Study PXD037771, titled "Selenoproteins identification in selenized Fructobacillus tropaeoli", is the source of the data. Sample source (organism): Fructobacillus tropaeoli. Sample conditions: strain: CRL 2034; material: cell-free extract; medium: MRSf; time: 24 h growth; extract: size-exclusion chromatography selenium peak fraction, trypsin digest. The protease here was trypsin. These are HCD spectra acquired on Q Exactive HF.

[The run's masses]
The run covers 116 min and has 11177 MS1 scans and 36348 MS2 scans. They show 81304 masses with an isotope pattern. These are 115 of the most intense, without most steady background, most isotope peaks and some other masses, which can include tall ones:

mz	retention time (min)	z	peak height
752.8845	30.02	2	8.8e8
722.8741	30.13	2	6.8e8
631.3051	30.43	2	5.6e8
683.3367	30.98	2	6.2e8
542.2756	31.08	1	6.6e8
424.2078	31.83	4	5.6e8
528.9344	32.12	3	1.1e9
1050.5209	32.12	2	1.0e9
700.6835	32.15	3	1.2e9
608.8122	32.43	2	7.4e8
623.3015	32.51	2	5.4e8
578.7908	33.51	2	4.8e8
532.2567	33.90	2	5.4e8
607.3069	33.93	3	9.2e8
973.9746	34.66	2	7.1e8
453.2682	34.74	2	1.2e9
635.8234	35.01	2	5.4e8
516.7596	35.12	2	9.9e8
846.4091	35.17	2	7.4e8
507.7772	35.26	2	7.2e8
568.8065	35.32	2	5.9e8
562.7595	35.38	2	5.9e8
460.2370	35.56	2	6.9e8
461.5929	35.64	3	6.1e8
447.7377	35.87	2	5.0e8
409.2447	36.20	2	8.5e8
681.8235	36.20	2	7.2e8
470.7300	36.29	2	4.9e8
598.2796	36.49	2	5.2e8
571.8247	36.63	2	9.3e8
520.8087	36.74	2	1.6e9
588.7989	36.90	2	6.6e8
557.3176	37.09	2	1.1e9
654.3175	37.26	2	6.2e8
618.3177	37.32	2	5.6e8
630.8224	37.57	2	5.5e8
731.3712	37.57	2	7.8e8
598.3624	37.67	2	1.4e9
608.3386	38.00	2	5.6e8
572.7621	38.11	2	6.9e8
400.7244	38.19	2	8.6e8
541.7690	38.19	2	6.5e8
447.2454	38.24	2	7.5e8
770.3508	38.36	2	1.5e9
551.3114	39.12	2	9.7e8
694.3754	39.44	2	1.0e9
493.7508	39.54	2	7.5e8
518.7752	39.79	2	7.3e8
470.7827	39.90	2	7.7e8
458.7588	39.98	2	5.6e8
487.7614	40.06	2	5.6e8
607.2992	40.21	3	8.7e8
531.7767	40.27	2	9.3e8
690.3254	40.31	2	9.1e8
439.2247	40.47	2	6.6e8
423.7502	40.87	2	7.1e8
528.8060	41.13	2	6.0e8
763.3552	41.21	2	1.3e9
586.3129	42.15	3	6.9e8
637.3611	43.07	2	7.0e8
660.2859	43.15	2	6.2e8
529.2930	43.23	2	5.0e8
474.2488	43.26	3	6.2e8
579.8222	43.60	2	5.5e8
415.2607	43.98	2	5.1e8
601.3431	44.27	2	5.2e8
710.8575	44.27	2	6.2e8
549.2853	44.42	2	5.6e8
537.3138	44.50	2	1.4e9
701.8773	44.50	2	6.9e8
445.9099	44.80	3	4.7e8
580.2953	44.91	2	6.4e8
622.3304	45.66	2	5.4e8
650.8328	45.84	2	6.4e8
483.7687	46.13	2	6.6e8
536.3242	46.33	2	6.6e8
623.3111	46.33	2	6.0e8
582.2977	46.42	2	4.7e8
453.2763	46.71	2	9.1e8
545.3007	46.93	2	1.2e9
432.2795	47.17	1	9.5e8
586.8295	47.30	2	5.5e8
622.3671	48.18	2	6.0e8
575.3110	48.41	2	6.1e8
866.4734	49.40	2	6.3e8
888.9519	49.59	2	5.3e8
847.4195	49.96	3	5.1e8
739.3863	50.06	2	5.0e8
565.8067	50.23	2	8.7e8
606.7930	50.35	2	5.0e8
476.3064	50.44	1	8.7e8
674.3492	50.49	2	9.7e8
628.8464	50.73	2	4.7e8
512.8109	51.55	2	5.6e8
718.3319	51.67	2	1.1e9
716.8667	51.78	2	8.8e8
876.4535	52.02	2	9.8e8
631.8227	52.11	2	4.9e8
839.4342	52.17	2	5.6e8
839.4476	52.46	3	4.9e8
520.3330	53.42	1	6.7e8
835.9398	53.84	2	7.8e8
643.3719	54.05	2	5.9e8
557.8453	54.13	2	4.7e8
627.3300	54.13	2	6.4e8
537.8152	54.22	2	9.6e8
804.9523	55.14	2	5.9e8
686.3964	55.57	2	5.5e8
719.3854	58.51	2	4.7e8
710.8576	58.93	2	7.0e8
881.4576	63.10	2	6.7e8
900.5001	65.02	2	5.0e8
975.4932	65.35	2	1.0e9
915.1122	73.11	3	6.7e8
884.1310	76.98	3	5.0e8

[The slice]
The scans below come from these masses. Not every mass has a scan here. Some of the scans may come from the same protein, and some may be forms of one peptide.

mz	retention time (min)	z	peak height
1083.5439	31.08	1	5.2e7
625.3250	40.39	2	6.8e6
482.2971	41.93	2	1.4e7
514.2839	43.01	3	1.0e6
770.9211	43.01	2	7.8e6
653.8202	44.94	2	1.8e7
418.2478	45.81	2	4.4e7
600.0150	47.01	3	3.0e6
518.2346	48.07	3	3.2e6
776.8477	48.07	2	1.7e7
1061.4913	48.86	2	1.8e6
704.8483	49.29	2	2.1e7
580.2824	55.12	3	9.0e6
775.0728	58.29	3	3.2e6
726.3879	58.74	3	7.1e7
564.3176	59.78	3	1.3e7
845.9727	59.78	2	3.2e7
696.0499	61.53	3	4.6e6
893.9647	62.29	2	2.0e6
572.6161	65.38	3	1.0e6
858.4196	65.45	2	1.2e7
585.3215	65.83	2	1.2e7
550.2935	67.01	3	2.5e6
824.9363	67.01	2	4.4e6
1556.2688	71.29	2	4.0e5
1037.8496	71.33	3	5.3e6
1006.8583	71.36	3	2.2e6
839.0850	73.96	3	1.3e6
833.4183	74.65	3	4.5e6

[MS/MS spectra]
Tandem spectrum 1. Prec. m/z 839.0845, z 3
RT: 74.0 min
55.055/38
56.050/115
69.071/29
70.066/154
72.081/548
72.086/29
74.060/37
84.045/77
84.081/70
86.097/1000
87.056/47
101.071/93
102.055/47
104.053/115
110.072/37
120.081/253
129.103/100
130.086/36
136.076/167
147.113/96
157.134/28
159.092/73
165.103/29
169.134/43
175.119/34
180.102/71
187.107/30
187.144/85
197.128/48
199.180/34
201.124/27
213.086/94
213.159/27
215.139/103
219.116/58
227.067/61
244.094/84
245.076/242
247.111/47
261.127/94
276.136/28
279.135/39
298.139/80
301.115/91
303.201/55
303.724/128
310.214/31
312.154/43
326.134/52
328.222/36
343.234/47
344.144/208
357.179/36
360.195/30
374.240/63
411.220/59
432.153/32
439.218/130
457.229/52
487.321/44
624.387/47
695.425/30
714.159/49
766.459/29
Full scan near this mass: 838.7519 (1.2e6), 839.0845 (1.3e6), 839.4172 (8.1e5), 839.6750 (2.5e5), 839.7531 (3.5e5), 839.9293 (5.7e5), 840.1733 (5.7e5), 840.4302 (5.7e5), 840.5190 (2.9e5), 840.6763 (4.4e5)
Fragment assignments: y1 +K = 147.113 | y1^2 = 74.060 | y3 +GV = 303.201 | y4 +A = 374.240 | y5 +L = 487.321 | y6 +H = 624.387 | y7 +A = 695.425 | y8 +A = 766.459 | b2 +ED = 245.076 | b3 +V = 344.144 | b4 +L = 457.229 | y1-18 = 129.103 | y1-17 = 130.086 | b2-18 = 227.067 | b3-18 = 326.134 | b4-18 = 439.218 | a1 = 102.055 | internal LT-28 = 187.144 | internal LT-18 = 197.128 | internal VL = 213.159 | internal LT = 215.139 | internal DQ = 244.094 | internal M(ox)L = 261.127 | internal GDQ = 301.115 | imm. V = 72.081 | imm. E-18 = 84.045 | imm. K-17 = 84.081 | imm. L/I = 86.097 | imm. Q = 101.071 | imm. M = 104.053 | imm. H = 110.072 | imm. W = 159.092
Leading candidate: EDVLMVGDQM(ox)LTDVWAAHLAGVK with an M+1 precursor, toss-up, 50%; else EDVLM(ox)VGDQMLTDVWAAHLAGVK with an M+1 precursor, toss-up, 40%
Same sequence; the site is what is uncertain.
From: HAD superfamily (YqeG) (FTRO_0060300, A0A3F3H1X1)

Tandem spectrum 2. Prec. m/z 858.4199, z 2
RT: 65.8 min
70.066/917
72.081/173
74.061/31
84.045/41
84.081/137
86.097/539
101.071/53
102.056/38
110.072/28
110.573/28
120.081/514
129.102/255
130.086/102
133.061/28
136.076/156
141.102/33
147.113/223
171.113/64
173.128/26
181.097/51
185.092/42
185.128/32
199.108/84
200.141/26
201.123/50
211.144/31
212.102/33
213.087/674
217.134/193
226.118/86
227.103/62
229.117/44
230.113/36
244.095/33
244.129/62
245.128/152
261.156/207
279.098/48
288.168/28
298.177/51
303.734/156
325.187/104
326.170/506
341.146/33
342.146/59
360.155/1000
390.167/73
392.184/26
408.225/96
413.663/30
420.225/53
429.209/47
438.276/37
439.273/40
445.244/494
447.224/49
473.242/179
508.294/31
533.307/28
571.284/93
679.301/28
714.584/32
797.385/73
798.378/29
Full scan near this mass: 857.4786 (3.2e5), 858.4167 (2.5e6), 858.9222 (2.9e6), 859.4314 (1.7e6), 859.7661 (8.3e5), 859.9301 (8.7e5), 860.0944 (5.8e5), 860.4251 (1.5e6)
Fragment assignments: y1 +K = 147.113 | y2 +N = 261.156 | y3 +F = 408.225 | y4 +Y = 571.284 | y6 +PE = 797.385 | b2 +FP = 245.128 | b3 +D = 360.155 | b4 +L = 473.242 | y1-18 = 129.102 | y1-17 = 130.086 | y2-17 = 244.129 | b3-18 = 342.146 | a2 = 217.134 | a4 = 445.244 | internal PT-28 = 171.113 | internal PT-18 = 181.097 | internal PD-28 = 185.092 | internal PT = 199.108 | internal DL-28 = 201.123 | internal LP = 211.144 | internal PD = 213.087 | internal PE = 227.103 | internal DL = 229.117 | internal PDL = 326.170 | internal PEY = 390.167 | internal PTFT = 447.224 | imm. P = 70.066 | imm. T = 74.061 | imm. E-18 = 84.045 | imm. K-17 = 84.081 | imm. L/I = 86.097 | imm. E = 102.056 | imm. F = 120.081 | imm. Y = 136.076
Leading candidate: FPDLPTFTPEYFNK, near certain, 99%
From: Peptide chain release factor 3 (prfC, A0A3F3HHJ4)

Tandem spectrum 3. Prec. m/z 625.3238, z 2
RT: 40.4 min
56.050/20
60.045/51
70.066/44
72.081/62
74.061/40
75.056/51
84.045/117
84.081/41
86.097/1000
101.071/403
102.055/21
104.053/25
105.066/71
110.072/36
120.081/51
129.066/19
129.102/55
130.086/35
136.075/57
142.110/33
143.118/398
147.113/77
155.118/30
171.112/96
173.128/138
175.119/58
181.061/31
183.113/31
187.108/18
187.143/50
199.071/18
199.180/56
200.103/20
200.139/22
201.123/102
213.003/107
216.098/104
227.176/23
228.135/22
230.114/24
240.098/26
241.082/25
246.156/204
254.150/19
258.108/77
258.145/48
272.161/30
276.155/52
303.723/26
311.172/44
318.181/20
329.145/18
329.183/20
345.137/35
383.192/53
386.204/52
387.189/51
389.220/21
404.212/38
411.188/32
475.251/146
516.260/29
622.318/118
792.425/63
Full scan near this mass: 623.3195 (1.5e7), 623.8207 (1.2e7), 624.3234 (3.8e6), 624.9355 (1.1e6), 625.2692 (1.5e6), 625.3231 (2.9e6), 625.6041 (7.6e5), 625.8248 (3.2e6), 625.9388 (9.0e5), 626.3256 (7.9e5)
Fragment assignments: y1 +K = 147.113 | y2 +E = 276.155 | y3 +Q = 404.212 | y4 +A = 475.251 | y5 +F = 622.318 | y7 +GL = 792.425 | b2 +LS = 201.123 | b3 +Q = 329.183 | y1-18 = 129.102 | y1-17 = 130.086 | y2-18 = 258.145 | y3-18 = 386.204 | y3-17 = 387.189 | y9-18^2 = 516.260 | b2-18 = 183.113 | b3-18 = 311.172 | a2 = 173.128 | internal GL-28 = 143.118 | internal GL = 171.112 | internal AQ = 200.103 | internal SQ = 216.098 | internal QE-28 = 230.114 | internal QE-18 = 240.098 | internal QE = 258.108 | internal GLF = 318.181 | internal AQE = 329.145 | internal GLFA = 389.220 | imm. S = 60.045 | imm. E-18 = 84.045 | imm. K-17 = 84.081 | imm. L/I = 86.097 | imm. Q = 101.071 | imm. E = 102.055 | imm. F = 120.081
Leading candidate: LSQEGLFAQEK, near certain, 99%
From: Exodeoxyribonuclease 7 large subunit (xseA, A0ABM9MQI0)

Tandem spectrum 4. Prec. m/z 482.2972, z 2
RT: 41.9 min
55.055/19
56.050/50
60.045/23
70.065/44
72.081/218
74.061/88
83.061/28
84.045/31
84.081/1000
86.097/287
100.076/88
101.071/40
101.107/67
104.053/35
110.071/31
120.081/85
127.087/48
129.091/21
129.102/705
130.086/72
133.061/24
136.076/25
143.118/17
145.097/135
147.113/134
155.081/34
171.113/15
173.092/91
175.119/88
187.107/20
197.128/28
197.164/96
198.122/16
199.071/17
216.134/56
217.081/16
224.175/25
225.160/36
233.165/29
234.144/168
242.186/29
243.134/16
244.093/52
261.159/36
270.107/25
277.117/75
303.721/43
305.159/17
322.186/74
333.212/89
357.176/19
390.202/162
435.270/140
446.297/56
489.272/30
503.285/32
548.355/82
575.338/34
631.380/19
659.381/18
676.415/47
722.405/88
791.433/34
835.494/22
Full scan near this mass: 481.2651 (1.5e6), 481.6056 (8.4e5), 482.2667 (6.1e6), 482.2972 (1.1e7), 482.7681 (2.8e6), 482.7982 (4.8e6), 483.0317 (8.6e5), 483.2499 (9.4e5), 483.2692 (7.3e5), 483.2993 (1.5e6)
Fragment assignments: y1 +K = 147.113 | y2 +S = 234.144 | y3 +V = 333.212 | y4 +I = 446.297 | y5 +E = 575.338 | y6 +F = 722.405 | y7 +L = 835.494 | b2 +KL = 242.186 | b5 +FEI = 631.380 | y1-18 = 129.102 | y1-17 = 130.086 | y2-18 = 216.134 | b2-18 = 224.175 | b2-17 = 225.160 | a1 = 101.107 | internal LFE = 390.202 | internal FEIV = 489.272 | internal LFEI = 503.285 | imm. S = 60.045 | imm. V = 72.081 | imm. E-18 = 84.045 | imm. K-17 = 84.081 | imm. L/I = 86.097 | imm. F = 120.081
Leading candidate: KLFEIVSK, near certain, 99%
From: Peptide chain release factor 3 (prfC, A0A3F3HHJ4)

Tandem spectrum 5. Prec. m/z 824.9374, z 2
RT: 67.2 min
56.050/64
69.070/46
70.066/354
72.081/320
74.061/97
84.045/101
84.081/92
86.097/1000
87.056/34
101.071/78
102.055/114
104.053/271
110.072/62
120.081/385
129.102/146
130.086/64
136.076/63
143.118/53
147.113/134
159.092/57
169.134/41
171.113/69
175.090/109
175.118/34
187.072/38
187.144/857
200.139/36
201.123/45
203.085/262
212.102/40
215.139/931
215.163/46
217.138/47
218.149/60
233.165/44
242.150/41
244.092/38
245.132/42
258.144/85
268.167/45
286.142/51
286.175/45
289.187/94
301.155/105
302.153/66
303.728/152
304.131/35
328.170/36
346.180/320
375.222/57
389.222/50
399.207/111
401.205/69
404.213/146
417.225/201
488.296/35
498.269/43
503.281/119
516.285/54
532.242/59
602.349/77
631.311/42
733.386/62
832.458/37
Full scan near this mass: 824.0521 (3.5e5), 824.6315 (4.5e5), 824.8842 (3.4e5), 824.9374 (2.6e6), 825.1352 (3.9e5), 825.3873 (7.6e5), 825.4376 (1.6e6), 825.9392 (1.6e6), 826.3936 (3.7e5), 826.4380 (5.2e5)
Fragment assignments: y1 +K = 147.113 | y2 +A = 218.149 | y3 +A = 289.187 | y4 +D = 404.213 | y5 +V = 503.281 | y6 +V = 602.349 | y7 +M = 733.386 | y8 +V = 832.458 | b2 +TL = 215.139 | b3 +M = 346.180 | b5 +AV = 516.285 | b6 +D = 631.311 | y1-18 = 129.102 | y1-17 = 130.086 | y2-18 = 200.139 | y2-17 = 201.123 | b3-18 = 328.170 | b4-18 = 399.207 | b5-18 = 498.269 | a1 = 74.061 | a2 = 187.144 | internal AV-28 = 143.118 | internal AV = 171.113 | internal MA-28 = 175.090 | internal DA = 187.072 | internal MA = 203.085 | internal LM-28 = 217.138 | internal LM = 245.132 | internal SVV-18 = 268.167 | internal AVD = 286.142 | internal SVV = 286.175 | internal MAV = 302.153 | internal VDSV = 401.205 | imm. V = 72.081 | imm. K-17 = 84.081 | imm. L/I = 86.097 | imm. M = 104.053
Leading candidate: TLMAVDSVVMVVDAAK, near certain, 99%
From: Peptide chain release factor 3 (prfC, A0A3F3HHJ4)

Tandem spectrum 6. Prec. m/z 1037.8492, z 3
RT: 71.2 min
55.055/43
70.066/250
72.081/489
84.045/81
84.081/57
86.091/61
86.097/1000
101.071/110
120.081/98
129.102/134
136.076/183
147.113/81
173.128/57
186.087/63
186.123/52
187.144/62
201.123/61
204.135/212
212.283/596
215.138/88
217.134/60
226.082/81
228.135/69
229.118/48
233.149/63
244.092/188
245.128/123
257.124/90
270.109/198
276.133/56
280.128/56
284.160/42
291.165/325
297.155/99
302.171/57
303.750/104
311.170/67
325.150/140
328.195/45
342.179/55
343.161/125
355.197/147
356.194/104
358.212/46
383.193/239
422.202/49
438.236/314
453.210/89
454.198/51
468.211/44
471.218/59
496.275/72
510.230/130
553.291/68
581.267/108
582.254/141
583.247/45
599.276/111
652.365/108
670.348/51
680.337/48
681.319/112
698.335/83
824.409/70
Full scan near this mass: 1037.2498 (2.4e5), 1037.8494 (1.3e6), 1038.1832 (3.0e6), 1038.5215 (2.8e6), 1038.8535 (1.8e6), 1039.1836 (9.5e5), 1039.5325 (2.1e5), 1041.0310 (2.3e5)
Fragment assignments: y1 +K = 147.113 | y2 +G = 204.135 | y3 +S = 291.165 | y4 +F = 438.236 | y6 +TI = 652.365 | y8 +GD = 824.409 | b2 +EN = 244.092 | b3 +V = 343.161 | b4 +Q = 471.218 | b6 +GA = 599.276 | y1-18 = 129.102 | y2-18 = 186.123 | b2-18 = 226.082 | b3-18 = 325.150 | b4-18 = 453.210 | b5-18 = 510.230 | b6-18 = 581.267 | b6-17 = 582.254 | b7-18 = 680.337 | b7-17 = 681.319 | internal QG = 186.087 | internal TI-28 = 187.144 | internal DI-28 = 201.123 | internal TI = 215.138 | internal VQ = 228.135 | internal DI = 229.118 | internal QGA = 257.124 | internal PGD = 270.109 | internal FQ = 276.133 | internal NVQ = 342.179 | internal VQGA = 356.194 | internal PGDI = 383.193 | internal PGDII = 496.275 | imm. P = 70.066 | imm. V = 72.081 | imm. E-18 = 84.045 | imm. K-17 = 84.081 | imm. L/I = 86.097 | imm. Q = 101.071 | imm. F = 120.081 | imm. Y = 136.076
Leading candidate: ENVQGAVPGDIIGVYDTGNFQIGDTIFSGK, very likely, 90%
From: Peptide chain release factor 3 (prfC, A0A3F3HHJ4)

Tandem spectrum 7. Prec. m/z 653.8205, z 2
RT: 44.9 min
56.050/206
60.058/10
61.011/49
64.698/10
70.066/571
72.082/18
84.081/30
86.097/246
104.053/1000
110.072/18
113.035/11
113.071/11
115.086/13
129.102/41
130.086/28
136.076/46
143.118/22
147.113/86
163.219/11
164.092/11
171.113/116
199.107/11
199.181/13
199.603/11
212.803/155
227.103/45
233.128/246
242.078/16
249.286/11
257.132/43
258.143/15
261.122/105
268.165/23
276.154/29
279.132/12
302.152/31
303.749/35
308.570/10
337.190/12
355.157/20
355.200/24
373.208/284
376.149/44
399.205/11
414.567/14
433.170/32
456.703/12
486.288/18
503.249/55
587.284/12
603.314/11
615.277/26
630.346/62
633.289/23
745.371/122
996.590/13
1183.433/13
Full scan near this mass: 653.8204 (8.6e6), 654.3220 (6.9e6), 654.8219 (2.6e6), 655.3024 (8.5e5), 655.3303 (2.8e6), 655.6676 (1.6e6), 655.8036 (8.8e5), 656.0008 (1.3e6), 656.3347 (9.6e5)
Fragment assignments: nothing assigned
Leading candidate: unassigned

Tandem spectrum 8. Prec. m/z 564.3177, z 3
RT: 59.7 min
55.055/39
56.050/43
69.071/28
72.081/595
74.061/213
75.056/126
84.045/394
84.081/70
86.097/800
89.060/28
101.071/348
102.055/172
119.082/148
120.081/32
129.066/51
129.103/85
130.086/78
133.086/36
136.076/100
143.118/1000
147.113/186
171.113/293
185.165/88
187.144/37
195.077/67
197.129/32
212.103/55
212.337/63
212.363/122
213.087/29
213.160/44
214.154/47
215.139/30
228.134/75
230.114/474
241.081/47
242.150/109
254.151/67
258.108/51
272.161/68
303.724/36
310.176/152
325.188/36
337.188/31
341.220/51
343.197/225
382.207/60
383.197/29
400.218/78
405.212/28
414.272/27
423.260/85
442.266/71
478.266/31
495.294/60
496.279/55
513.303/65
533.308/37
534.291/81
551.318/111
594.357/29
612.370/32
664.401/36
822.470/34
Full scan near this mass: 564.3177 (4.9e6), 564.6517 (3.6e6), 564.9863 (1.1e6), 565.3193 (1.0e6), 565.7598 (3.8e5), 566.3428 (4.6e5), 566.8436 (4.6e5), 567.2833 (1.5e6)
Fragment assignments: y1 +K = 147.113 | y1^2 = 74.061 | y2 +Y = 310.176 | y3 +L = 423.260 | y4 +Q = 551.318 | y5 +I = 664.401 | y7 +GT = 822.470 | b2 +GI = 171.113 | b3 +T = 272.161 | b4 +Q = 400.218 | b5 +L = 513.303 | b6 +V = 612.370 | y1-18 = 129.103 | y1-17 = 130.086 | y4-18 = 533.308 | y4-17 = 534.291 | b3-18 = 254.151 | b4-18 = 382.207 | b4-17 = 383.197 | b5-18 = 495.294 | b5-17 = 496.279 | b6-18 = 594.357 | a2 = 143.118 | internal LV-28 = 185.165 | internal IT-28 = 187.144 | internal IT-18 = 197.129 | internal TQ-18 = 212.103 | internal LV = 213.160 | internal QL-28 = 214.154 | internal IT = 215.139 | internal VQ = 228.134 | internal TQ = 230.114 | internal QL = 242.150 | internal QE = 258.108 | internal ITQ-18 = 325.188 | internal QLV = 341.220 | internal ITQ = 343.197 | internal QLY = 405.212 | internal TQLV = 442.266 | imm. V = 72.081 | imm. E-18 = 84.045 | imm. K-17 = 84.081 | imm. L/I = 86.097 | imm. Q = 101.071 | imm. E = 102.055 | imm. Y = 136.076
Leading candidate: GITQLVQEGTIQLYK, near certain, 99%
From: Peptide chain release factor 3 (prfC, A0A3F3HHJ4)

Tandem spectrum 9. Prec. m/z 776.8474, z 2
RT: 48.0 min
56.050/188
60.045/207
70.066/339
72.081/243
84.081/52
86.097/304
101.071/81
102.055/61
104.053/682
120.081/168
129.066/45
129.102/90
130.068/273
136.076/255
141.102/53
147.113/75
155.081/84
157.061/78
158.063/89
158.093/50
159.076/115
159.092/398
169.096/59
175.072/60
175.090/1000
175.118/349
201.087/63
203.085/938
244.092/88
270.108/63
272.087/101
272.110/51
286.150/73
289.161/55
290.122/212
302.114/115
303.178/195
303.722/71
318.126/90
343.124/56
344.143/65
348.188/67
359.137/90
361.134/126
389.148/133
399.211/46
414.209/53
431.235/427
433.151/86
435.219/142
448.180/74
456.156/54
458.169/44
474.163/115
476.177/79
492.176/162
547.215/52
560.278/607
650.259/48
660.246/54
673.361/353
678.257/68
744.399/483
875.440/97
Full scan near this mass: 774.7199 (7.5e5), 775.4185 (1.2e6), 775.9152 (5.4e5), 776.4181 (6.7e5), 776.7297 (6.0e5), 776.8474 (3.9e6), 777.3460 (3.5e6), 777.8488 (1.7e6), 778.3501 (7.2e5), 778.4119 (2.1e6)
Fragment assignments: y1 +R = 175.118 | y2 +Q = 303.178 | y3 +Q = 431.235 | y4 +E = 560.278 | y5 +I = 673.361 | y6 +A = 744.399 | y7 +M = 875.440 | b2 +MA = 203.085 | b5 +SSD = 492.176 | b6 +W = 678.257 | y1-17 = 158.093 | y2-17 = 286.150 | y3-17 = 414.209 | b4-18 = 359.137 | b5-18 = 474.163 | b6-18 = 660.246 | a2 = 175.090 | a6 = 650.259 | internal SS-18 = 157.061 | internal AS = 159.076 | internal SS = 175.072 | internal DW = 302.114 | internal WM = 318.126 | internal ASSD = 361.134 | internal SDW = 389.148 | internal DWM = 433.151 | internal SSDW = 476.177 | imm. S = 60.045 | imm. L/I = 86.097 | imm. Q = 101.071 | imm. E = 102.055 | imm. M = 104.053 | imm. W = 159.092
Leading candidate: MASSDWMAIEQQR, near certain, 99%
From: Peptide chain release factor 3 (prfC, A0A3F3HHJ4)

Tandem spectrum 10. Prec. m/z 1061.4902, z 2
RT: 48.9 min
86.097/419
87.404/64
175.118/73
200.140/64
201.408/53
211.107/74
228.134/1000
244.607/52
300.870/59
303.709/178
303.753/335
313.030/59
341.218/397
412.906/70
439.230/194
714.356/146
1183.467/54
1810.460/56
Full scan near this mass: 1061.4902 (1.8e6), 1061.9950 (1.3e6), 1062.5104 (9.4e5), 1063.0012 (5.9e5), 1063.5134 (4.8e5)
Fragment assignments: y1 +R = 175.118 | y3 +TY = 439.230 | b2 +IN = 228.134 | b3 +I = 341.218 | b2-17 = 211.107 | a2 = 200.140 | imm. L/I = 86.097
Leading candidate: INILDTPGHEDFSEDTYR, toss-up, 60%; else something unlisted, toss-up, 40%
From: Peptide chain release factor 3 (prfC, A0A3F3HHJ4), if the peptide is right

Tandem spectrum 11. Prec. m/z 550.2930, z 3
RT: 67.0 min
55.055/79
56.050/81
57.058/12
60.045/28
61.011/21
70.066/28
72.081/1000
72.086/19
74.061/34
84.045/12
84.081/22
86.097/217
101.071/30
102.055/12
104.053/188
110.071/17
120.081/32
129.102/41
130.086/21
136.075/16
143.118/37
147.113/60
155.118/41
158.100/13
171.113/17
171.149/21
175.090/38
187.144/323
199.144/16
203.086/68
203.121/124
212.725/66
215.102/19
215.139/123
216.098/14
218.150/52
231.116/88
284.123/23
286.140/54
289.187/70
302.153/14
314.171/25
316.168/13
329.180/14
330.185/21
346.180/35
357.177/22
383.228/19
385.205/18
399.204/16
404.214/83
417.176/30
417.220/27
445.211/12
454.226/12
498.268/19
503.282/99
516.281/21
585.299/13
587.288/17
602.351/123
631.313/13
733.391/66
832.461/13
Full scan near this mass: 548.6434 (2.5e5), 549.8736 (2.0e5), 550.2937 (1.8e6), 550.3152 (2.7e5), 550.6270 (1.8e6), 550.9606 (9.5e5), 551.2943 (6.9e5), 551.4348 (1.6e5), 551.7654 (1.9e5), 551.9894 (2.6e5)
Same neutral mass as scan 5, in a different charge state and at about the same time. Recurring here: that scan's y1, y2, y3, y4, y5, y6, y7 and y8.
Fragment assignments: y1 +K = 147.113 | y1^2 = 74.061 | y2 +A = 218.150 | y3 +A = 289.187 | y4 +D = 404.214 | y5 +V = 503.282 | y6 +V = 602.351 | y7 +M = 733.391 | y8 +V = 832.461 | b2 +TL = 215.139 | b3 +M = 346.180 | b4 +A = 417.220 | b5 +V = 516.281 | b6 +D = 631.313 | y1-18 = 129.102 | y1-17 = 130.086 | b4-18 = 399.204 | a2 = 187.144 | internal AV-28 = 143.118 | internal AV = 171.113 | internal VV-28 = 171.149 | internal MA-28 = 175.090 | internal VV = 199.144 | internal MA = 203.086 | internal VM-28 = 203.121 | internal VD = 215.102 | internal VM = 231.116 | internal AVD = 286.140 | internal MAV = 302.153 | internal VVD = 314.171 | internal LMA = 316.168 | internal VVM = 330.185 | internal VDAA = 357.177 | internal VVDA = 385.205 | internal MVVD = 445.211 | imm. S = 60.045 | imm. V = 72.081 | imm. K-17 = 84.081 | imm. L/I = 86.097 | imm. M = 104.053
Leading candidate: TLMAVDSVVMVVDAAK, near certain, 99%
From: Peptide chain release factor 3 (prfC, A0A3F3HHJ4)

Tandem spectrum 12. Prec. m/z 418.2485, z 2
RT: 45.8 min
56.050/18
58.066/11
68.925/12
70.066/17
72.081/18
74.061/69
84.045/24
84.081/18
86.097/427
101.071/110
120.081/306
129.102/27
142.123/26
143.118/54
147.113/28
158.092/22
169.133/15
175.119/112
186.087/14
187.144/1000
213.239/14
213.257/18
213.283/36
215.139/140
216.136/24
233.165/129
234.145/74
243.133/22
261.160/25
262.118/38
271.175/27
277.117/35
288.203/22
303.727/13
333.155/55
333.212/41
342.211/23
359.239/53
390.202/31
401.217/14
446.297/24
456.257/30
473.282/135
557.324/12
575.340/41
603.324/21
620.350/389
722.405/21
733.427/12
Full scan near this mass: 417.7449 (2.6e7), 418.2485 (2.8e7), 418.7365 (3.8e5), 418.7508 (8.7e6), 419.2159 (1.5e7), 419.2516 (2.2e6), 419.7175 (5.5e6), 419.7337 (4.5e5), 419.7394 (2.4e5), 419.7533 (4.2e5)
Relative to scan 4, this peptide measures about 128.10 Da lighter. Shared peaks include scan 4's y1, y2, y3, y4, y5 and y6.
Fragment assignments: y1 +K = 147.113 | y2 +S = 234.145 | y3 +V = 333.212 | y4 +I = 446.297 | y5 +E = 575.340 | y6 +F = 722.405 | b2 +LF = 261.160 | b3 +E = 390.202 | y1-18 = 129.102 | y2-18 = 216.136 | y4-17^2 = 215.139 | y5-18 = 557.324 | a2 = 233.165 | imm. V = 72.081 | imm. E-18 = 84.045 | imm. K-17 = 84.081 | imm. L/I = 86.097 | imm. F = 120.081
Leading candidate: LFEIVSK, near certain, 98%
From: Peptide chain release factor 3 (prfC, A0A3F3HHJ4)

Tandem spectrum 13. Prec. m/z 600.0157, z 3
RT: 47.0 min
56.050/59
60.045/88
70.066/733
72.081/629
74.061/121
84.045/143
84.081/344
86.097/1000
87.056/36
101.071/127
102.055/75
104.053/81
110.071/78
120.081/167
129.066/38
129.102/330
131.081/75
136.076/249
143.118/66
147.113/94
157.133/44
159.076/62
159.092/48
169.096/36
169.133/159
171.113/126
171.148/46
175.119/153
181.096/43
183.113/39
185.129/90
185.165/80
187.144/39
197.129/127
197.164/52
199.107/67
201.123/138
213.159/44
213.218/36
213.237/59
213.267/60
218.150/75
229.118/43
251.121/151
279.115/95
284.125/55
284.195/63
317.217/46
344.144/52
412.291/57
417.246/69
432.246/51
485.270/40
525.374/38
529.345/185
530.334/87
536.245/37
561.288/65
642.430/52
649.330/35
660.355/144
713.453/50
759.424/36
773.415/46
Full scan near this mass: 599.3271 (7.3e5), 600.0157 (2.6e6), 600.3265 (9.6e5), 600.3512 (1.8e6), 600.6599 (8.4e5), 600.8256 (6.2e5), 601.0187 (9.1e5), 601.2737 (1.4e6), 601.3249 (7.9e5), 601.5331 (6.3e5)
Fragment assignments: y1 +K = 147.113 | y1^2 = 74.061 | y2 +A = 218.150 | y3 +V = 317.217 | y4 +D = 432.246 | y5 +E = 561.288 | y6 +V = 660.355 | y7 +V = 759.424 | b4 = 412.291 | b5 +I = 525.374 | b7 +TS = 713.453 | y1-18 = 129.102 | y2-17 = 201.123 | internal GA-28 = 101.071 | internal GA = 129.066 | internal TG-28 = 131.081 | internal AV-28 = 143.118 | internal IA-28 = 157.133 | internal TG = 159.076 | internal AV = 171.113 | internal PT-18 = 181.096 | internal IA = 185.129 | internal VI-28 = 185.165 | internal PT = 199.107 | internal VI = 213.159 | internal VE = 229.118 | internal IAV = 284.195 | internal VED = 344.144 | imm. S = 60.045 | imm. P = 70.066 | imm. V = 72.081 | imm. E-18 = 84.045 | imm. K-17 = 84.081 | imm. L/I = 86.097 | imm. E = 102.055
Leading candidate: KIAVITSPTGAVVEDVAK, near certain, 99%
From: Exodeoxyribonuclease 7 large subunit (xseA, A0ABM9MQI0)

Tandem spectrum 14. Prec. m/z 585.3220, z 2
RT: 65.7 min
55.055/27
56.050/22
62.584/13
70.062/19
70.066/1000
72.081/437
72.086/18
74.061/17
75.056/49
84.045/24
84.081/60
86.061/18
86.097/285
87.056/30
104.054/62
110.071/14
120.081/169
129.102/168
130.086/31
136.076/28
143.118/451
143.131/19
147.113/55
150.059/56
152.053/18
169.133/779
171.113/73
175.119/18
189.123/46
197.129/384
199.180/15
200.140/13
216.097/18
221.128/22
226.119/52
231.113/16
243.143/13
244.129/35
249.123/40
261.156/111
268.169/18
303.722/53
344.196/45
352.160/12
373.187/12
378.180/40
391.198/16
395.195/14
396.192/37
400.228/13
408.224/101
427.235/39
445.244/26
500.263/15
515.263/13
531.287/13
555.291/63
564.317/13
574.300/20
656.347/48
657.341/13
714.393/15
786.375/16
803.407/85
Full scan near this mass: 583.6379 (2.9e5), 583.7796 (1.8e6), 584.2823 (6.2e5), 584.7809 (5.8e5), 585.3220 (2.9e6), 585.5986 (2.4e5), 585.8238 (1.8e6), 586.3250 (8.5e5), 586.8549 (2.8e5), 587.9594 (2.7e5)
Fragment assignments: y1 +K = 147.113 | y2 +N = 261.156 | y3 +F = 408.224 | y4 +F = 555.291 | y5 +T = 656.347 | y6 +F = 803.407 | y8^2 +PV = 500.263 | b2 +GI = 171.113 | b3 +P = 268.169 | y1-18 = 129.102 | y1-17 = 130.086 | y2-18 = 243.143 | y2-17 = 244.129 | y3-17 = 391.198 | y6-17 = 786.375 | a2 = 143.118 | internal PV-28 = 169.133 | internal PV = 197.129 | internal FT-28 = 221.128 | internal FT-18 = 231.113 | internal FT = 249.123 | internal PVF = 344.196 | internal FTF-18 = 378.180 | internal FTF = 396.192 | internal PVFT = 445.244 | imm. P = 70.066 | imm. V = 72.081 | imm. T = 74.061 | imm. K-17 = 84.081 | imm. L/I = 86.097 | imm. N = 87.056 | imm. F = 120.081
Leading candidate: GIPVFTFFNK, near certain, 99%
From: Peptide chain release factor 3 (prfC, A0A3F3HHJ4)

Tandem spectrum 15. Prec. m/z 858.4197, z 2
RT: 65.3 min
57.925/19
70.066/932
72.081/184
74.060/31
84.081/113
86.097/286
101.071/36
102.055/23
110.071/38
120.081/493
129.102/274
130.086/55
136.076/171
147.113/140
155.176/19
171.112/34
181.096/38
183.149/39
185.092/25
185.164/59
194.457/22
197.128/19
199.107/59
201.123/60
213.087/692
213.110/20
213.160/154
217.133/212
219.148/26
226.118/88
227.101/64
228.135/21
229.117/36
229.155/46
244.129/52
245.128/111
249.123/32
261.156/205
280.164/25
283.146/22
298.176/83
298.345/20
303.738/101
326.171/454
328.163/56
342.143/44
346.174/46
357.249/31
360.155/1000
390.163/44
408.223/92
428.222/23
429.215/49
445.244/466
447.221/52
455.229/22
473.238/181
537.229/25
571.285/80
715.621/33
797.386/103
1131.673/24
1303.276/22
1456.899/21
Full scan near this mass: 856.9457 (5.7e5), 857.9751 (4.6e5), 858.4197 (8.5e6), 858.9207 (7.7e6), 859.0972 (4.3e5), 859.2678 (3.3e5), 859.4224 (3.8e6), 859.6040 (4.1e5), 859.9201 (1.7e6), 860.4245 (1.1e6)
Same precursor as scan 2 and at about the same time. The peaks in common include scan 2's b2, b3, b4, y1, y2, y3, y4 and y6.
Fragment assignments: y1 +K = 147.113 | y2 +N = 261.156 | y3 +F = 408.223 | y4 +Y = 571.285 | y6 +PE = 797.386 | b2 +FP = 245.128 | b3 +D = 360.155 | b4 +L = 473.238 | y1-18 = 129.102 | y1-17 = 130.086 | y2-17 = 244.129 | b3-18 = 342.143 | b4-18 = 455.229 | a2 = 217.133 | a4 = 445.244 | internal PT-28 = 171.112 | internal PT-18 = 181.096 | internal PD-28 = 185.092 | internal PT = 199.107 | internal DL-28 = 201.123 | internal PD = 213.087 | internal PE = 227.101 | internal DL = 229.117 | internal TF = 249.123 | internal PDL = 326.171 | internal PTF-18 = 328.163 | internal PTF = 346.174 | internal PEY = 390.163 | internal PTFT = 447.221 | imm. P = 70.066 | imm. T = 74.060 | imm. K-17 = 84.081 | imm. L/I = 86.097 | imm. E = 102.055 | imm. F = 120.081 | imm. Y = 136.076
Leading candidate: FPDLPTFTPEYFNK, near certain, 99%
From: Peptide chain release factor 3 (prfC, A0A3F3HHJ4)

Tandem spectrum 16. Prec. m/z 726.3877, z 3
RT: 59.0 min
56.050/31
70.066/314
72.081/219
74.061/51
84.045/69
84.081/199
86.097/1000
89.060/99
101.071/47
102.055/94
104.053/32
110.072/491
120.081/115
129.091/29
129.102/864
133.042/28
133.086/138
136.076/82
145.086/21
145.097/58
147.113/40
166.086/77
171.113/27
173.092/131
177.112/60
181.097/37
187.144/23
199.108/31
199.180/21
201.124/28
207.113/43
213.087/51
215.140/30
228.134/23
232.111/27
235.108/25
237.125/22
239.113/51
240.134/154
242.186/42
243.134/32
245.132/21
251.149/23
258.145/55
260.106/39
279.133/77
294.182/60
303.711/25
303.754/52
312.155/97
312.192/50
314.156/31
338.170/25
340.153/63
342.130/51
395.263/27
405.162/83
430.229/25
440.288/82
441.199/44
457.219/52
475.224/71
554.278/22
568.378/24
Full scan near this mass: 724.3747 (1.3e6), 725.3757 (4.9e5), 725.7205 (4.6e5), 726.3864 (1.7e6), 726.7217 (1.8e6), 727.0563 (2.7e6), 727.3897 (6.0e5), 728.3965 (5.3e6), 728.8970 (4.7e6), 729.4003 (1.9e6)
Fragment assignments: nothing assigned
Leading candidate: none found

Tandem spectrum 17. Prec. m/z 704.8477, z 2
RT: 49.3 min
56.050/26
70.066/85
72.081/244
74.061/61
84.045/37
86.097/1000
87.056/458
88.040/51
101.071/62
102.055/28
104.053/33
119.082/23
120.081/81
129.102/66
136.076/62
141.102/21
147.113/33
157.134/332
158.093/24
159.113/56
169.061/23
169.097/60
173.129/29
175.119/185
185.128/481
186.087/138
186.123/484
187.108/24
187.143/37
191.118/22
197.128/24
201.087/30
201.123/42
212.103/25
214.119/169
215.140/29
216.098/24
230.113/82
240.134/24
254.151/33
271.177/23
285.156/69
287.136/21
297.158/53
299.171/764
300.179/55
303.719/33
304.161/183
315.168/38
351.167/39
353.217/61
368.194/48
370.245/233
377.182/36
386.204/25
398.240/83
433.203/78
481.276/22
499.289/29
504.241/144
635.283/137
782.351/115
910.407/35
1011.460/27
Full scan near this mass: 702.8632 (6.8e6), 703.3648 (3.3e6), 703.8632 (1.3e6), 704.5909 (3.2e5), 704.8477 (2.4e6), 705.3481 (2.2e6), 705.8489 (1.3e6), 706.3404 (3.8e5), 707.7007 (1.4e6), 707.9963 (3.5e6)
Fragment assignments: y1 +R = 175.119 | y2 +E = 304.161 | y3 +E = 433.203 | y4 +A = 504.241 | y5 +M = 635.283 | y6 +F = 782.351 | y7 +Q = 910.407 | y8 +T = 1011.460 | b2 +LA = 185.128 | b3 +N = 299.171 | b4 +V = 398.240 | b5 +T = 499.289 | y1-17 = 158.093 | y2-17 = 287.136 | b5-18 = 481.276 | a2 = 157.134 | a3 = 271.177 | a4 = 370.245 | internal VT-28 = 173.129 | internal AN = 186.087 | internal NV-28 = 186.123 | internal AE = 201.087 | internal VT = 201.123 | internal TQ-18 = 212.103 | internal NV = 214.119 | internal TQ = 230.113 | internal ANV = 285.156 | internal NVT-18 = 297.158 | internal NVT = 315.168 | internal TQF = 377.182 | internal ANVT = 386.204 | imm. V = 72.081 | imm. T = 74.061 | imm. E-18 = 84.045 | imm. L/I = 86.097 | imm. N = 87.056 | imm. Q = 101.071 | imm. E = 102.055 | imm. M = 104.053 | imm. F = 120.081
Leading candidate: LANVTQFMAEER, near certain, 99%
From: Peptide chain release factor 3 (prfC, A0A3F3HHJ4)

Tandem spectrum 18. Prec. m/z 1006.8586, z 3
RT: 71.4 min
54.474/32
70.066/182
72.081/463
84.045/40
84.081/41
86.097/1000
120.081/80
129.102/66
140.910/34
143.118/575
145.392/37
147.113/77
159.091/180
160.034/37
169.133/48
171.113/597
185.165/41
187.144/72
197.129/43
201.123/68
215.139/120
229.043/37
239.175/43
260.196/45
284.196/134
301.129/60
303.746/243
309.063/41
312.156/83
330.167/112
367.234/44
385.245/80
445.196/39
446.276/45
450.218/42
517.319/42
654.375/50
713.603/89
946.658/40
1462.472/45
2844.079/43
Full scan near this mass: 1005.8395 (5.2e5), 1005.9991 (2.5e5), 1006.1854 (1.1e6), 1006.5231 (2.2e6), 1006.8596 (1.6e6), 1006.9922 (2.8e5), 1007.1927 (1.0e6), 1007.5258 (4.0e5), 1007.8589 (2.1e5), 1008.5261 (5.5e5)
Fragment assignments: y1 +K = 147.113 | y2 +L = 260.196 | y3 +W = 446.276 | y4 +A = 517.319 | y5 +H = 654.375 | b2 +AV = 171.113 | b3 +L = 284.196 | b4 +T = 385.245 | y1-18 = 129.102 | b4-18 = 367.234 | a2 = 143.118 | internal LT-28 = 187.144 | internal LT-18 = 197.129 | internal LT = 215.139 | internal WN = 301.129 | internal LTD-18 = 312.156 | internal LTD = 330.167 | internal TDLD = 445.196 | imm. P = 70.066 | imm. V = 72.081 | imm. E-18 = 84.045 | imm. K-17 = 84.081 | imm. L/I = 86.097 | imm. W = 159.091
Leading candidate: AVLTDLDNTLLAWNNPNGTPELHAWLK with an M+2 precursor, very likely, 85%; else something unlisted, long shot, 15%
From: HAD superfamily (YqeG) (FTRO_0060300, A0A3F3H1X1)

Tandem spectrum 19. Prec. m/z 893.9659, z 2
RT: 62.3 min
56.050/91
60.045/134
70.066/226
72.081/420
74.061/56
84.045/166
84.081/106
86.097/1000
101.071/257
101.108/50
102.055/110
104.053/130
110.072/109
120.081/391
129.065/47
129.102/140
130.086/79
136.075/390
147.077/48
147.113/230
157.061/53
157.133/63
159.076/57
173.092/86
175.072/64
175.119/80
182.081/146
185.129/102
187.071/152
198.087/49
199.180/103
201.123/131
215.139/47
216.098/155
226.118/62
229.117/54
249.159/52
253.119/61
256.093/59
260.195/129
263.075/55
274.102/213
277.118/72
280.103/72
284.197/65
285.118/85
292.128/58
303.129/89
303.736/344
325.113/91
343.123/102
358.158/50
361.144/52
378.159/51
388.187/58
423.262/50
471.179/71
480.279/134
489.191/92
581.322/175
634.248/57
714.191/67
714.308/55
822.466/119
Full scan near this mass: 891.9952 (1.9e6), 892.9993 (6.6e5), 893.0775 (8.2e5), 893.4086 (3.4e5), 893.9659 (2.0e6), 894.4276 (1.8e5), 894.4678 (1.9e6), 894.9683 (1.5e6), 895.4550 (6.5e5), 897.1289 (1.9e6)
Fragment assignments: y1 +K = 147.113 | y2 +L = 260.195 | y3 +Y = 423.262 | y4 +G = 480.279 | y5 +T = 581.322 | y8 +GAL = 822.466 | b2 +AD = 187.071 | b3 +S = 274.102 | b5 +SQ = 489.191 | y1-18 = 129.102 | y1-17 = 130.086 | b3-18 = 256.093 | b4-18 = 343.123 | b5-18 = 471.179 | b6-18 = 634.248 | a2 = 159.076 | internal GA = 129.065 | internal SS-28 = 147.077 | internal SS-18 = 157.061 | internal AL-28 = 157.133 | internal SS = 175.072 | internal AL = 185.129 | internal SQ-18 = 198.087 | internal TV = 201.123 | internal LT = 215.139 | internal SQ = 216.098 | internal SSQ-18 = 285.118 | internal QY = 292.128 | internal SSQ = 303.129 | imm. S = 60.045 | imm. V = 72.081 | imm. T = 74.061 | imm. Q-17 = 84.045 | imm. K-17 = 84.081 | imm. L/I = 86.097 | imm. Q = 101.071 | imm. K = 101.108 | imm. Y = 136.075
Leading candidate: ADSSQYLTVGALTGYLK, near certain, 99%
From: Exodeoxyribonuclease 7 large subunit (xseA, A0ABM9MQI0)

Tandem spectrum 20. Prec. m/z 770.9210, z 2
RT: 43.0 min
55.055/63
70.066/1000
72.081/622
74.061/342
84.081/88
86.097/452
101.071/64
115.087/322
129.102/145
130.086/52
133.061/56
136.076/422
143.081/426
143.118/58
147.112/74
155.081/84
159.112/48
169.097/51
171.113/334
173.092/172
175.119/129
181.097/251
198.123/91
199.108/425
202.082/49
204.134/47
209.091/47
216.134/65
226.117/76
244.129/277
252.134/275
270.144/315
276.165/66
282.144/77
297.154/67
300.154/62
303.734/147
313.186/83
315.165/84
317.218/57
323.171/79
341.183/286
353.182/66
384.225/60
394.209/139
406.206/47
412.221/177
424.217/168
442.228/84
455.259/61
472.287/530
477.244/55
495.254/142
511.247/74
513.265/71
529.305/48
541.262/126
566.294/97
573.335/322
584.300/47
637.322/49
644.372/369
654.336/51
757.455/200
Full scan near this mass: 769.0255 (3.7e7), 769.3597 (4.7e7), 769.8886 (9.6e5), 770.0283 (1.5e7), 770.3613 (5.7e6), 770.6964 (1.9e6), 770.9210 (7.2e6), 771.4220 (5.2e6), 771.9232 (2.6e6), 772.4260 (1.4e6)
Fragment assignments: y1 +R = 175.119 | y2 +T = 276.165 | y4 +PV = 472.287 | y5 +T = 573.335 | y6 +A = 644.372 | y7 +L = 757.455 | b2 +AA = 143.081 | b3 +T = 244.129 | b4 +P = 341.183 | b5 +T = 442.228 | b6 +A = 513.265 | b7 +A = 584.300 | y4-17 = 455.259 | b3-18 = 226.117 | b4-18 = 323.171 | b5-18 = 424.217 | b6-18 = 495.254 | b7-18 = 566.294 | a2 = 115.087 | a3 = 216.134 | a4 = 313.186 | internal AT-18 = 155.081 | internal TP-28 = 171.113 | internal AT = 173.092 | internal TP-18 = 181.097 | internal TP = 199.108 | internal ATP-18 = 252.134 | internal ATP = 270.144 | internal TPT-18 = 282.144 | internal TPT = 300.154 | internal TAAA = 315.165 | internal PTAAA = 412.221 | internal PTAAAE = 541.262 | imm. P = 70.066 | imm. V = 72.081 | imm. T = 74.061 | imm. L/I = 86.097
Leading candidate: AATPTAAAELATPVTR, near certain, 99%
From: Exodeoxyribonuclease 7 large subunit (xseA, A0ABM9MQI0)

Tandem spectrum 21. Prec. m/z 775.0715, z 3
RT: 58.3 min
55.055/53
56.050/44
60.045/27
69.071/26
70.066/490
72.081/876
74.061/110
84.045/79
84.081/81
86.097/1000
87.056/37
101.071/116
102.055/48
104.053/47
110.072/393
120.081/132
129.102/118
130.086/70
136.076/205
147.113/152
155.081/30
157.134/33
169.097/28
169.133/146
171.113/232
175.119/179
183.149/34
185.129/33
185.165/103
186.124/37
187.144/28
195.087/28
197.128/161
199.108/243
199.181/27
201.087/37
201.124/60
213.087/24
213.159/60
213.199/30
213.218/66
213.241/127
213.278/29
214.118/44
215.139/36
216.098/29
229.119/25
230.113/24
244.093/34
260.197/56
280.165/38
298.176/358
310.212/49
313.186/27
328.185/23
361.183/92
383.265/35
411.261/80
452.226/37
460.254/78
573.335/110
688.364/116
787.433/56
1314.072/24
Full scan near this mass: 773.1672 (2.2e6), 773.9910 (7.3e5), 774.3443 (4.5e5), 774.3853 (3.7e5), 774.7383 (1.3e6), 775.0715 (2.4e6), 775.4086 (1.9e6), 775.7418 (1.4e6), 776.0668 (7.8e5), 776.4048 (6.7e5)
Fragment assignments: y1 +R = 175.119 | y3 +AD = 361.183 | y4 +V = 460.254 | y5 +L = 573.335 | y6 +D = 688.364 | y7 +V = 787.433 | b2 +TP = 199.108 | b3 +V = 298.176 | b4 +I = 411.261 | b3-18 = 280.165 | a1 = 74.061 | a2 = 171.113 | a4 = 383.265 | internal IA-28 = 157.134 | internal PV-28 = 169.133 | internal IA = 185.129 | internal VI-28 = 185.165 | internal TL-28 = 187.144 | internal GH = 195.087 | internal PV = 197.128 | internal DL-28 = 201.124 | internal VI = 213.159 | internal TL = 215.139 | internal NT = 216.098 | internal DL = 229.119 | internal PVI = 310.212 | internal LVD = 328.185 | imm. S = 60.045 | imm. P = 70.066 | imm. V = 72.081 | imm. E-18 = 84.045 | imm. L/I = 86.097 | imm. N = 87.056 | imm. E = 102.055 | imm. H = 110.072
Leading candidate: TPVIASVGHETDNTLVDLVADR with an M+1 precursor, very likely, 90%
From: Exodeoxyribonuclease 7 large subunit (xseA, A0ABM9MQI0)

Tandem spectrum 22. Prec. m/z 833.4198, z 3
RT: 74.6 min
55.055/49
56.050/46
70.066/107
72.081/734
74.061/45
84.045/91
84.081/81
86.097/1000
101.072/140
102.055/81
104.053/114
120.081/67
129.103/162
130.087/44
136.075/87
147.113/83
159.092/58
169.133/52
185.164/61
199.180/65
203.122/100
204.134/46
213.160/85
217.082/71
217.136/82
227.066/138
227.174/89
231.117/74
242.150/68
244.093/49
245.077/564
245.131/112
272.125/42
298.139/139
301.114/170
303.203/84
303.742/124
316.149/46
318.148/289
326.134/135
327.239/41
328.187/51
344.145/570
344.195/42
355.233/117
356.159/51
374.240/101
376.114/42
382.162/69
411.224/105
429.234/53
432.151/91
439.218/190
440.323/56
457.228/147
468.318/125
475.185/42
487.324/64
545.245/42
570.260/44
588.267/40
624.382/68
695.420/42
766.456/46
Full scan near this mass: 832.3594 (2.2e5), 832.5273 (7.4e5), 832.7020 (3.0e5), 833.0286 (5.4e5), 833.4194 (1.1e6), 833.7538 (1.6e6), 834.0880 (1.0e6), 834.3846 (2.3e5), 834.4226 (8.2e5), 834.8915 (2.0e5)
Fragment assignments: y1 +K = 147.113 | y1^2 = 74.061 | y3 +GV = 303.203 | y4 +A = 374.240 | y5 +L = 487.324 | y6 +H = 624.382 | y7 +A = 695.420 | y8 +A = 766.456 | b2 +ED = 245.077 | b3 +V = 344.145 | b4 +L = 457.228 | b5 +M = 588.267 | y1-18 = 129.103 | y1-17 = 130.087 | b2-18 = 227.066 | b3-18 = 326.134 | b4-18 = 439.218 | b5-18 = 570.260 | a1 = 102.055 | a2 = 217.082 | a3 = 316.149 | a4 = 429.234 | internal VL-28 = 185.164 | internal MV-28 = 203.122 | internal VL = 213.160 | internal LM-28 = 217.136 | internal MV = 231.117 | internal LAG = 242.150 | internal DQ = 244.093 | internal LM = 245.131 | internal VGD = 272.125 | internal GDQ = 301.114 | internal DVL = 328.187 | internal GDQM = 432.151 | imm. V = 72.081 | imm. E-18 = 84.045 | imm. K-17 = 84.081 | imm. L/I = 86.097 | imm. Q = 101.072 | imm. M = 104.053 | imm. W = 159.092
Leading candidate: EDVLMVGDQMLTDVWAAHLAGVK, near certain, 99%
From: HAD superfamily (YqeG) (FTRO_0060300, A0A3F3H1X1)

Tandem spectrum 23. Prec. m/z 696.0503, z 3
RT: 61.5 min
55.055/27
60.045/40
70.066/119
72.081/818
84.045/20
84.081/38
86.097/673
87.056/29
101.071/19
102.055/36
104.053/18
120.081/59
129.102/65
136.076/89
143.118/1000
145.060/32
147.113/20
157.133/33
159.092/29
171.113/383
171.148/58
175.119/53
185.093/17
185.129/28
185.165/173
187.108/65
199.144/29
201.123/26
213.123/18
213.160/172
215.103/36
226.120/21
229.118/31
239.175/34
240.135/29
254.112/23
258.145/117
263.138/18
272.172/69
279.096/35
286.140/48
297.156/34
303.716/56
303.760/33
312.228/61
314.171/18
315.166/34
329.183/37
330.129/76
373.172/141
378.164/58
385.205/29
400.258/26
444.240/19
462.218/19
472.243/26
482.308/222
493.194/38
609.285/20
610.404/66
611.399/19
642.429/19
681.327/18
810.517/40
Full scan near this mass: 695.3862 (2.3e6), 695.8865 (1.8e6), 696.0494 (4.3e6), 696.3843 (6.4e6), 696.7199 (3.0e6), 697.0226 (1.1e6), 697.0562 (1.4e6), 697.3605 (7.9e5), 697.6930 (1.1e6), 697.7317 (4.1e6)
Fragment assignments: y1 +R = 175.119 | y2 +P = 272.172 | y4 +PL = 482.308 | y5 +K = 610.404 | y7 +SL = 810.517 | b2 +AV = 171.113 | b3 +S = 258.145 | b4 +G = 315.166 | b3-18 = 240.135 | b4-18 = 297.156 | a2 = 143.118 | internal SG = 145.060 | internal VS = 187.108 | internal SL = 201.123 | internal DV = 215.103 | internal LD = 229.118 | internal YV = 263.138 | internal DY = 279.096 | internal GLD = 286.140 | internal DVD = 330.129 | internal SGLD = 373.172 | internal VDY = 378.164 | internal GLDV = 385.205 | internal DVDY = 493.194 | imm. S = 60.045 | imm. P = 70.066 | imm. V = 72.081 | imm. K-17 = 84.081 | imm. L/I = 86.097 | imm. Y = 136.076 | imm. W = 159.092
Leading candidate: AVSGLDVDYVAWSLKPLPR, very likely, 90%
From: HAD superfamily (YqeG) (FTRO_0060300, A0A3F3H1X1)

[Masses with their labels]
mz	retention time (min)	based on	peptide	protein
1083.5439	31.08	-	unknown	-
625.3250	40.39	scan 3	LSQEGLFAQEK	xseA
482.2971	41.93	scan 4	KLFEIVSK	prfC
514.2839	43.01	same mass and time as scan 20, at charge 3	AATPTAAAELATPVTR	xseA
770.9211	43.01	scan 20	AATPTAAAELATPVTR	xseA
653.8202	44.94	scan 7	unknown	-
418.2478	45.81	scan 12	LFEIVSK	prfC
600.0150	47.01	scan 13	KIAVITSPTGAVVEDVAK	xseA
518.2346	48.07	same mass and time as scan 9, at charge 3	MASSDWMAIEQQR	prfC
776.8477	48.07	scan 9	MASSDWMAIEQQR	prfC
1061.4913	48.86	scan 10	INILDTPGHEDFSEDTYR (uncertain)	prfC, if the peptide is right
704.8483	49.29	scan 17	LANVTQFMAEER	prfC
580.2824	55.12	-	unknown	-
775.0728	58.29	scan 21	TPVIASVGHETDNTLVDLVADR with an M+1 precursor	xseA
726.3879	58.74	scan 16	unknown	-
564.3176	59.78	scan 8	GITQLVQEGTIQLYK	prfC
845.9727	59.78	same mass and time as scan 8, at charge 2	GITQLVQEGTIQLYK	prfC
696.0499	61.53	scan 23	AVSGLDVDYVAWSLKPLPR	HAD superfamily (YqeG) (A0A3F3H1X1)
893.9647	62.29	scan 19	ADSSQYLTVGALTGYLK	xseA
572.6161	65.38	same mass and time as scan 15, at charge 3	FPDLPTFTPEYFNK	prfC
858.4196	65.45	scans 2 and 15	FPDLPTFTPEYFNK	prfC
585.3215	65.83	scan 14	GIPVFTFFNK	prfC
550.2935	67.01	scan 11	TLMAVDSVVMVVDAAK	prfC
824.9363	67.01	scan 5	TLMAVDSVVMVVDAAK	prfC
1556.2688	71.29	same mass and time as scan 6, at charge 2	ENVQGAVPGDIIGVYDTGNFQIGDTIFSGK	prfC
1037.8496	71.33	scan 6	ENVQGAVPGDIIGVYDTGNFQIGDTIFSGK	prfC
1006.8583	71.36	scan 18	AVLTDLDNTLLAWNNPNGTPELHAWLK with an M+2 precursor	HAD superfamily (YqeG) (A0A3F3H1X1)
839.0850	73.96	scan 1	EDVLMVGDQM(ox)LTDVWAAHLAGVK with an M+1 precursor (site uncertain)	HAD superfamily (YqeG) (A0A3F3H1X1)
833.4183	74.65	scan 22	EDVLMVGDQMLTDVWAAHLAGVK	HAD superfamily (YqeG) (A0A3F3H1X1)

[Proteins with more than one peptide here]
- Scans 1, 18, 22 and 23: 3 peptides of HAD superfamily (YqeG) (FTRO_0060300, A0A3F3H1X1). These scans cover residues 30-56, 79-97 and 111-133 of its 187 residues.
- Scans 2, 4, 5, 6, 8, 9, 11, 12, 14, 15 and 17: 9 peptides of Peptide chain release factor 3 (prfC, A0A3F3HHJ4). These scans cover residues 52-64, 100-115, 123-130, 132-141, 320-361, 366-379 and 394-408 of its 503 residues. Scan 10 may belong here too.
- Scans 3, 13, 19, 20 and 21: 5 peptides of Exodeoxyribonuclease 7 large subunit (xseA, A0ABM9MQI0). These scans cover residues 2-18, 122-132, 141-158, 229-250 and 252-267 of its 422 residues.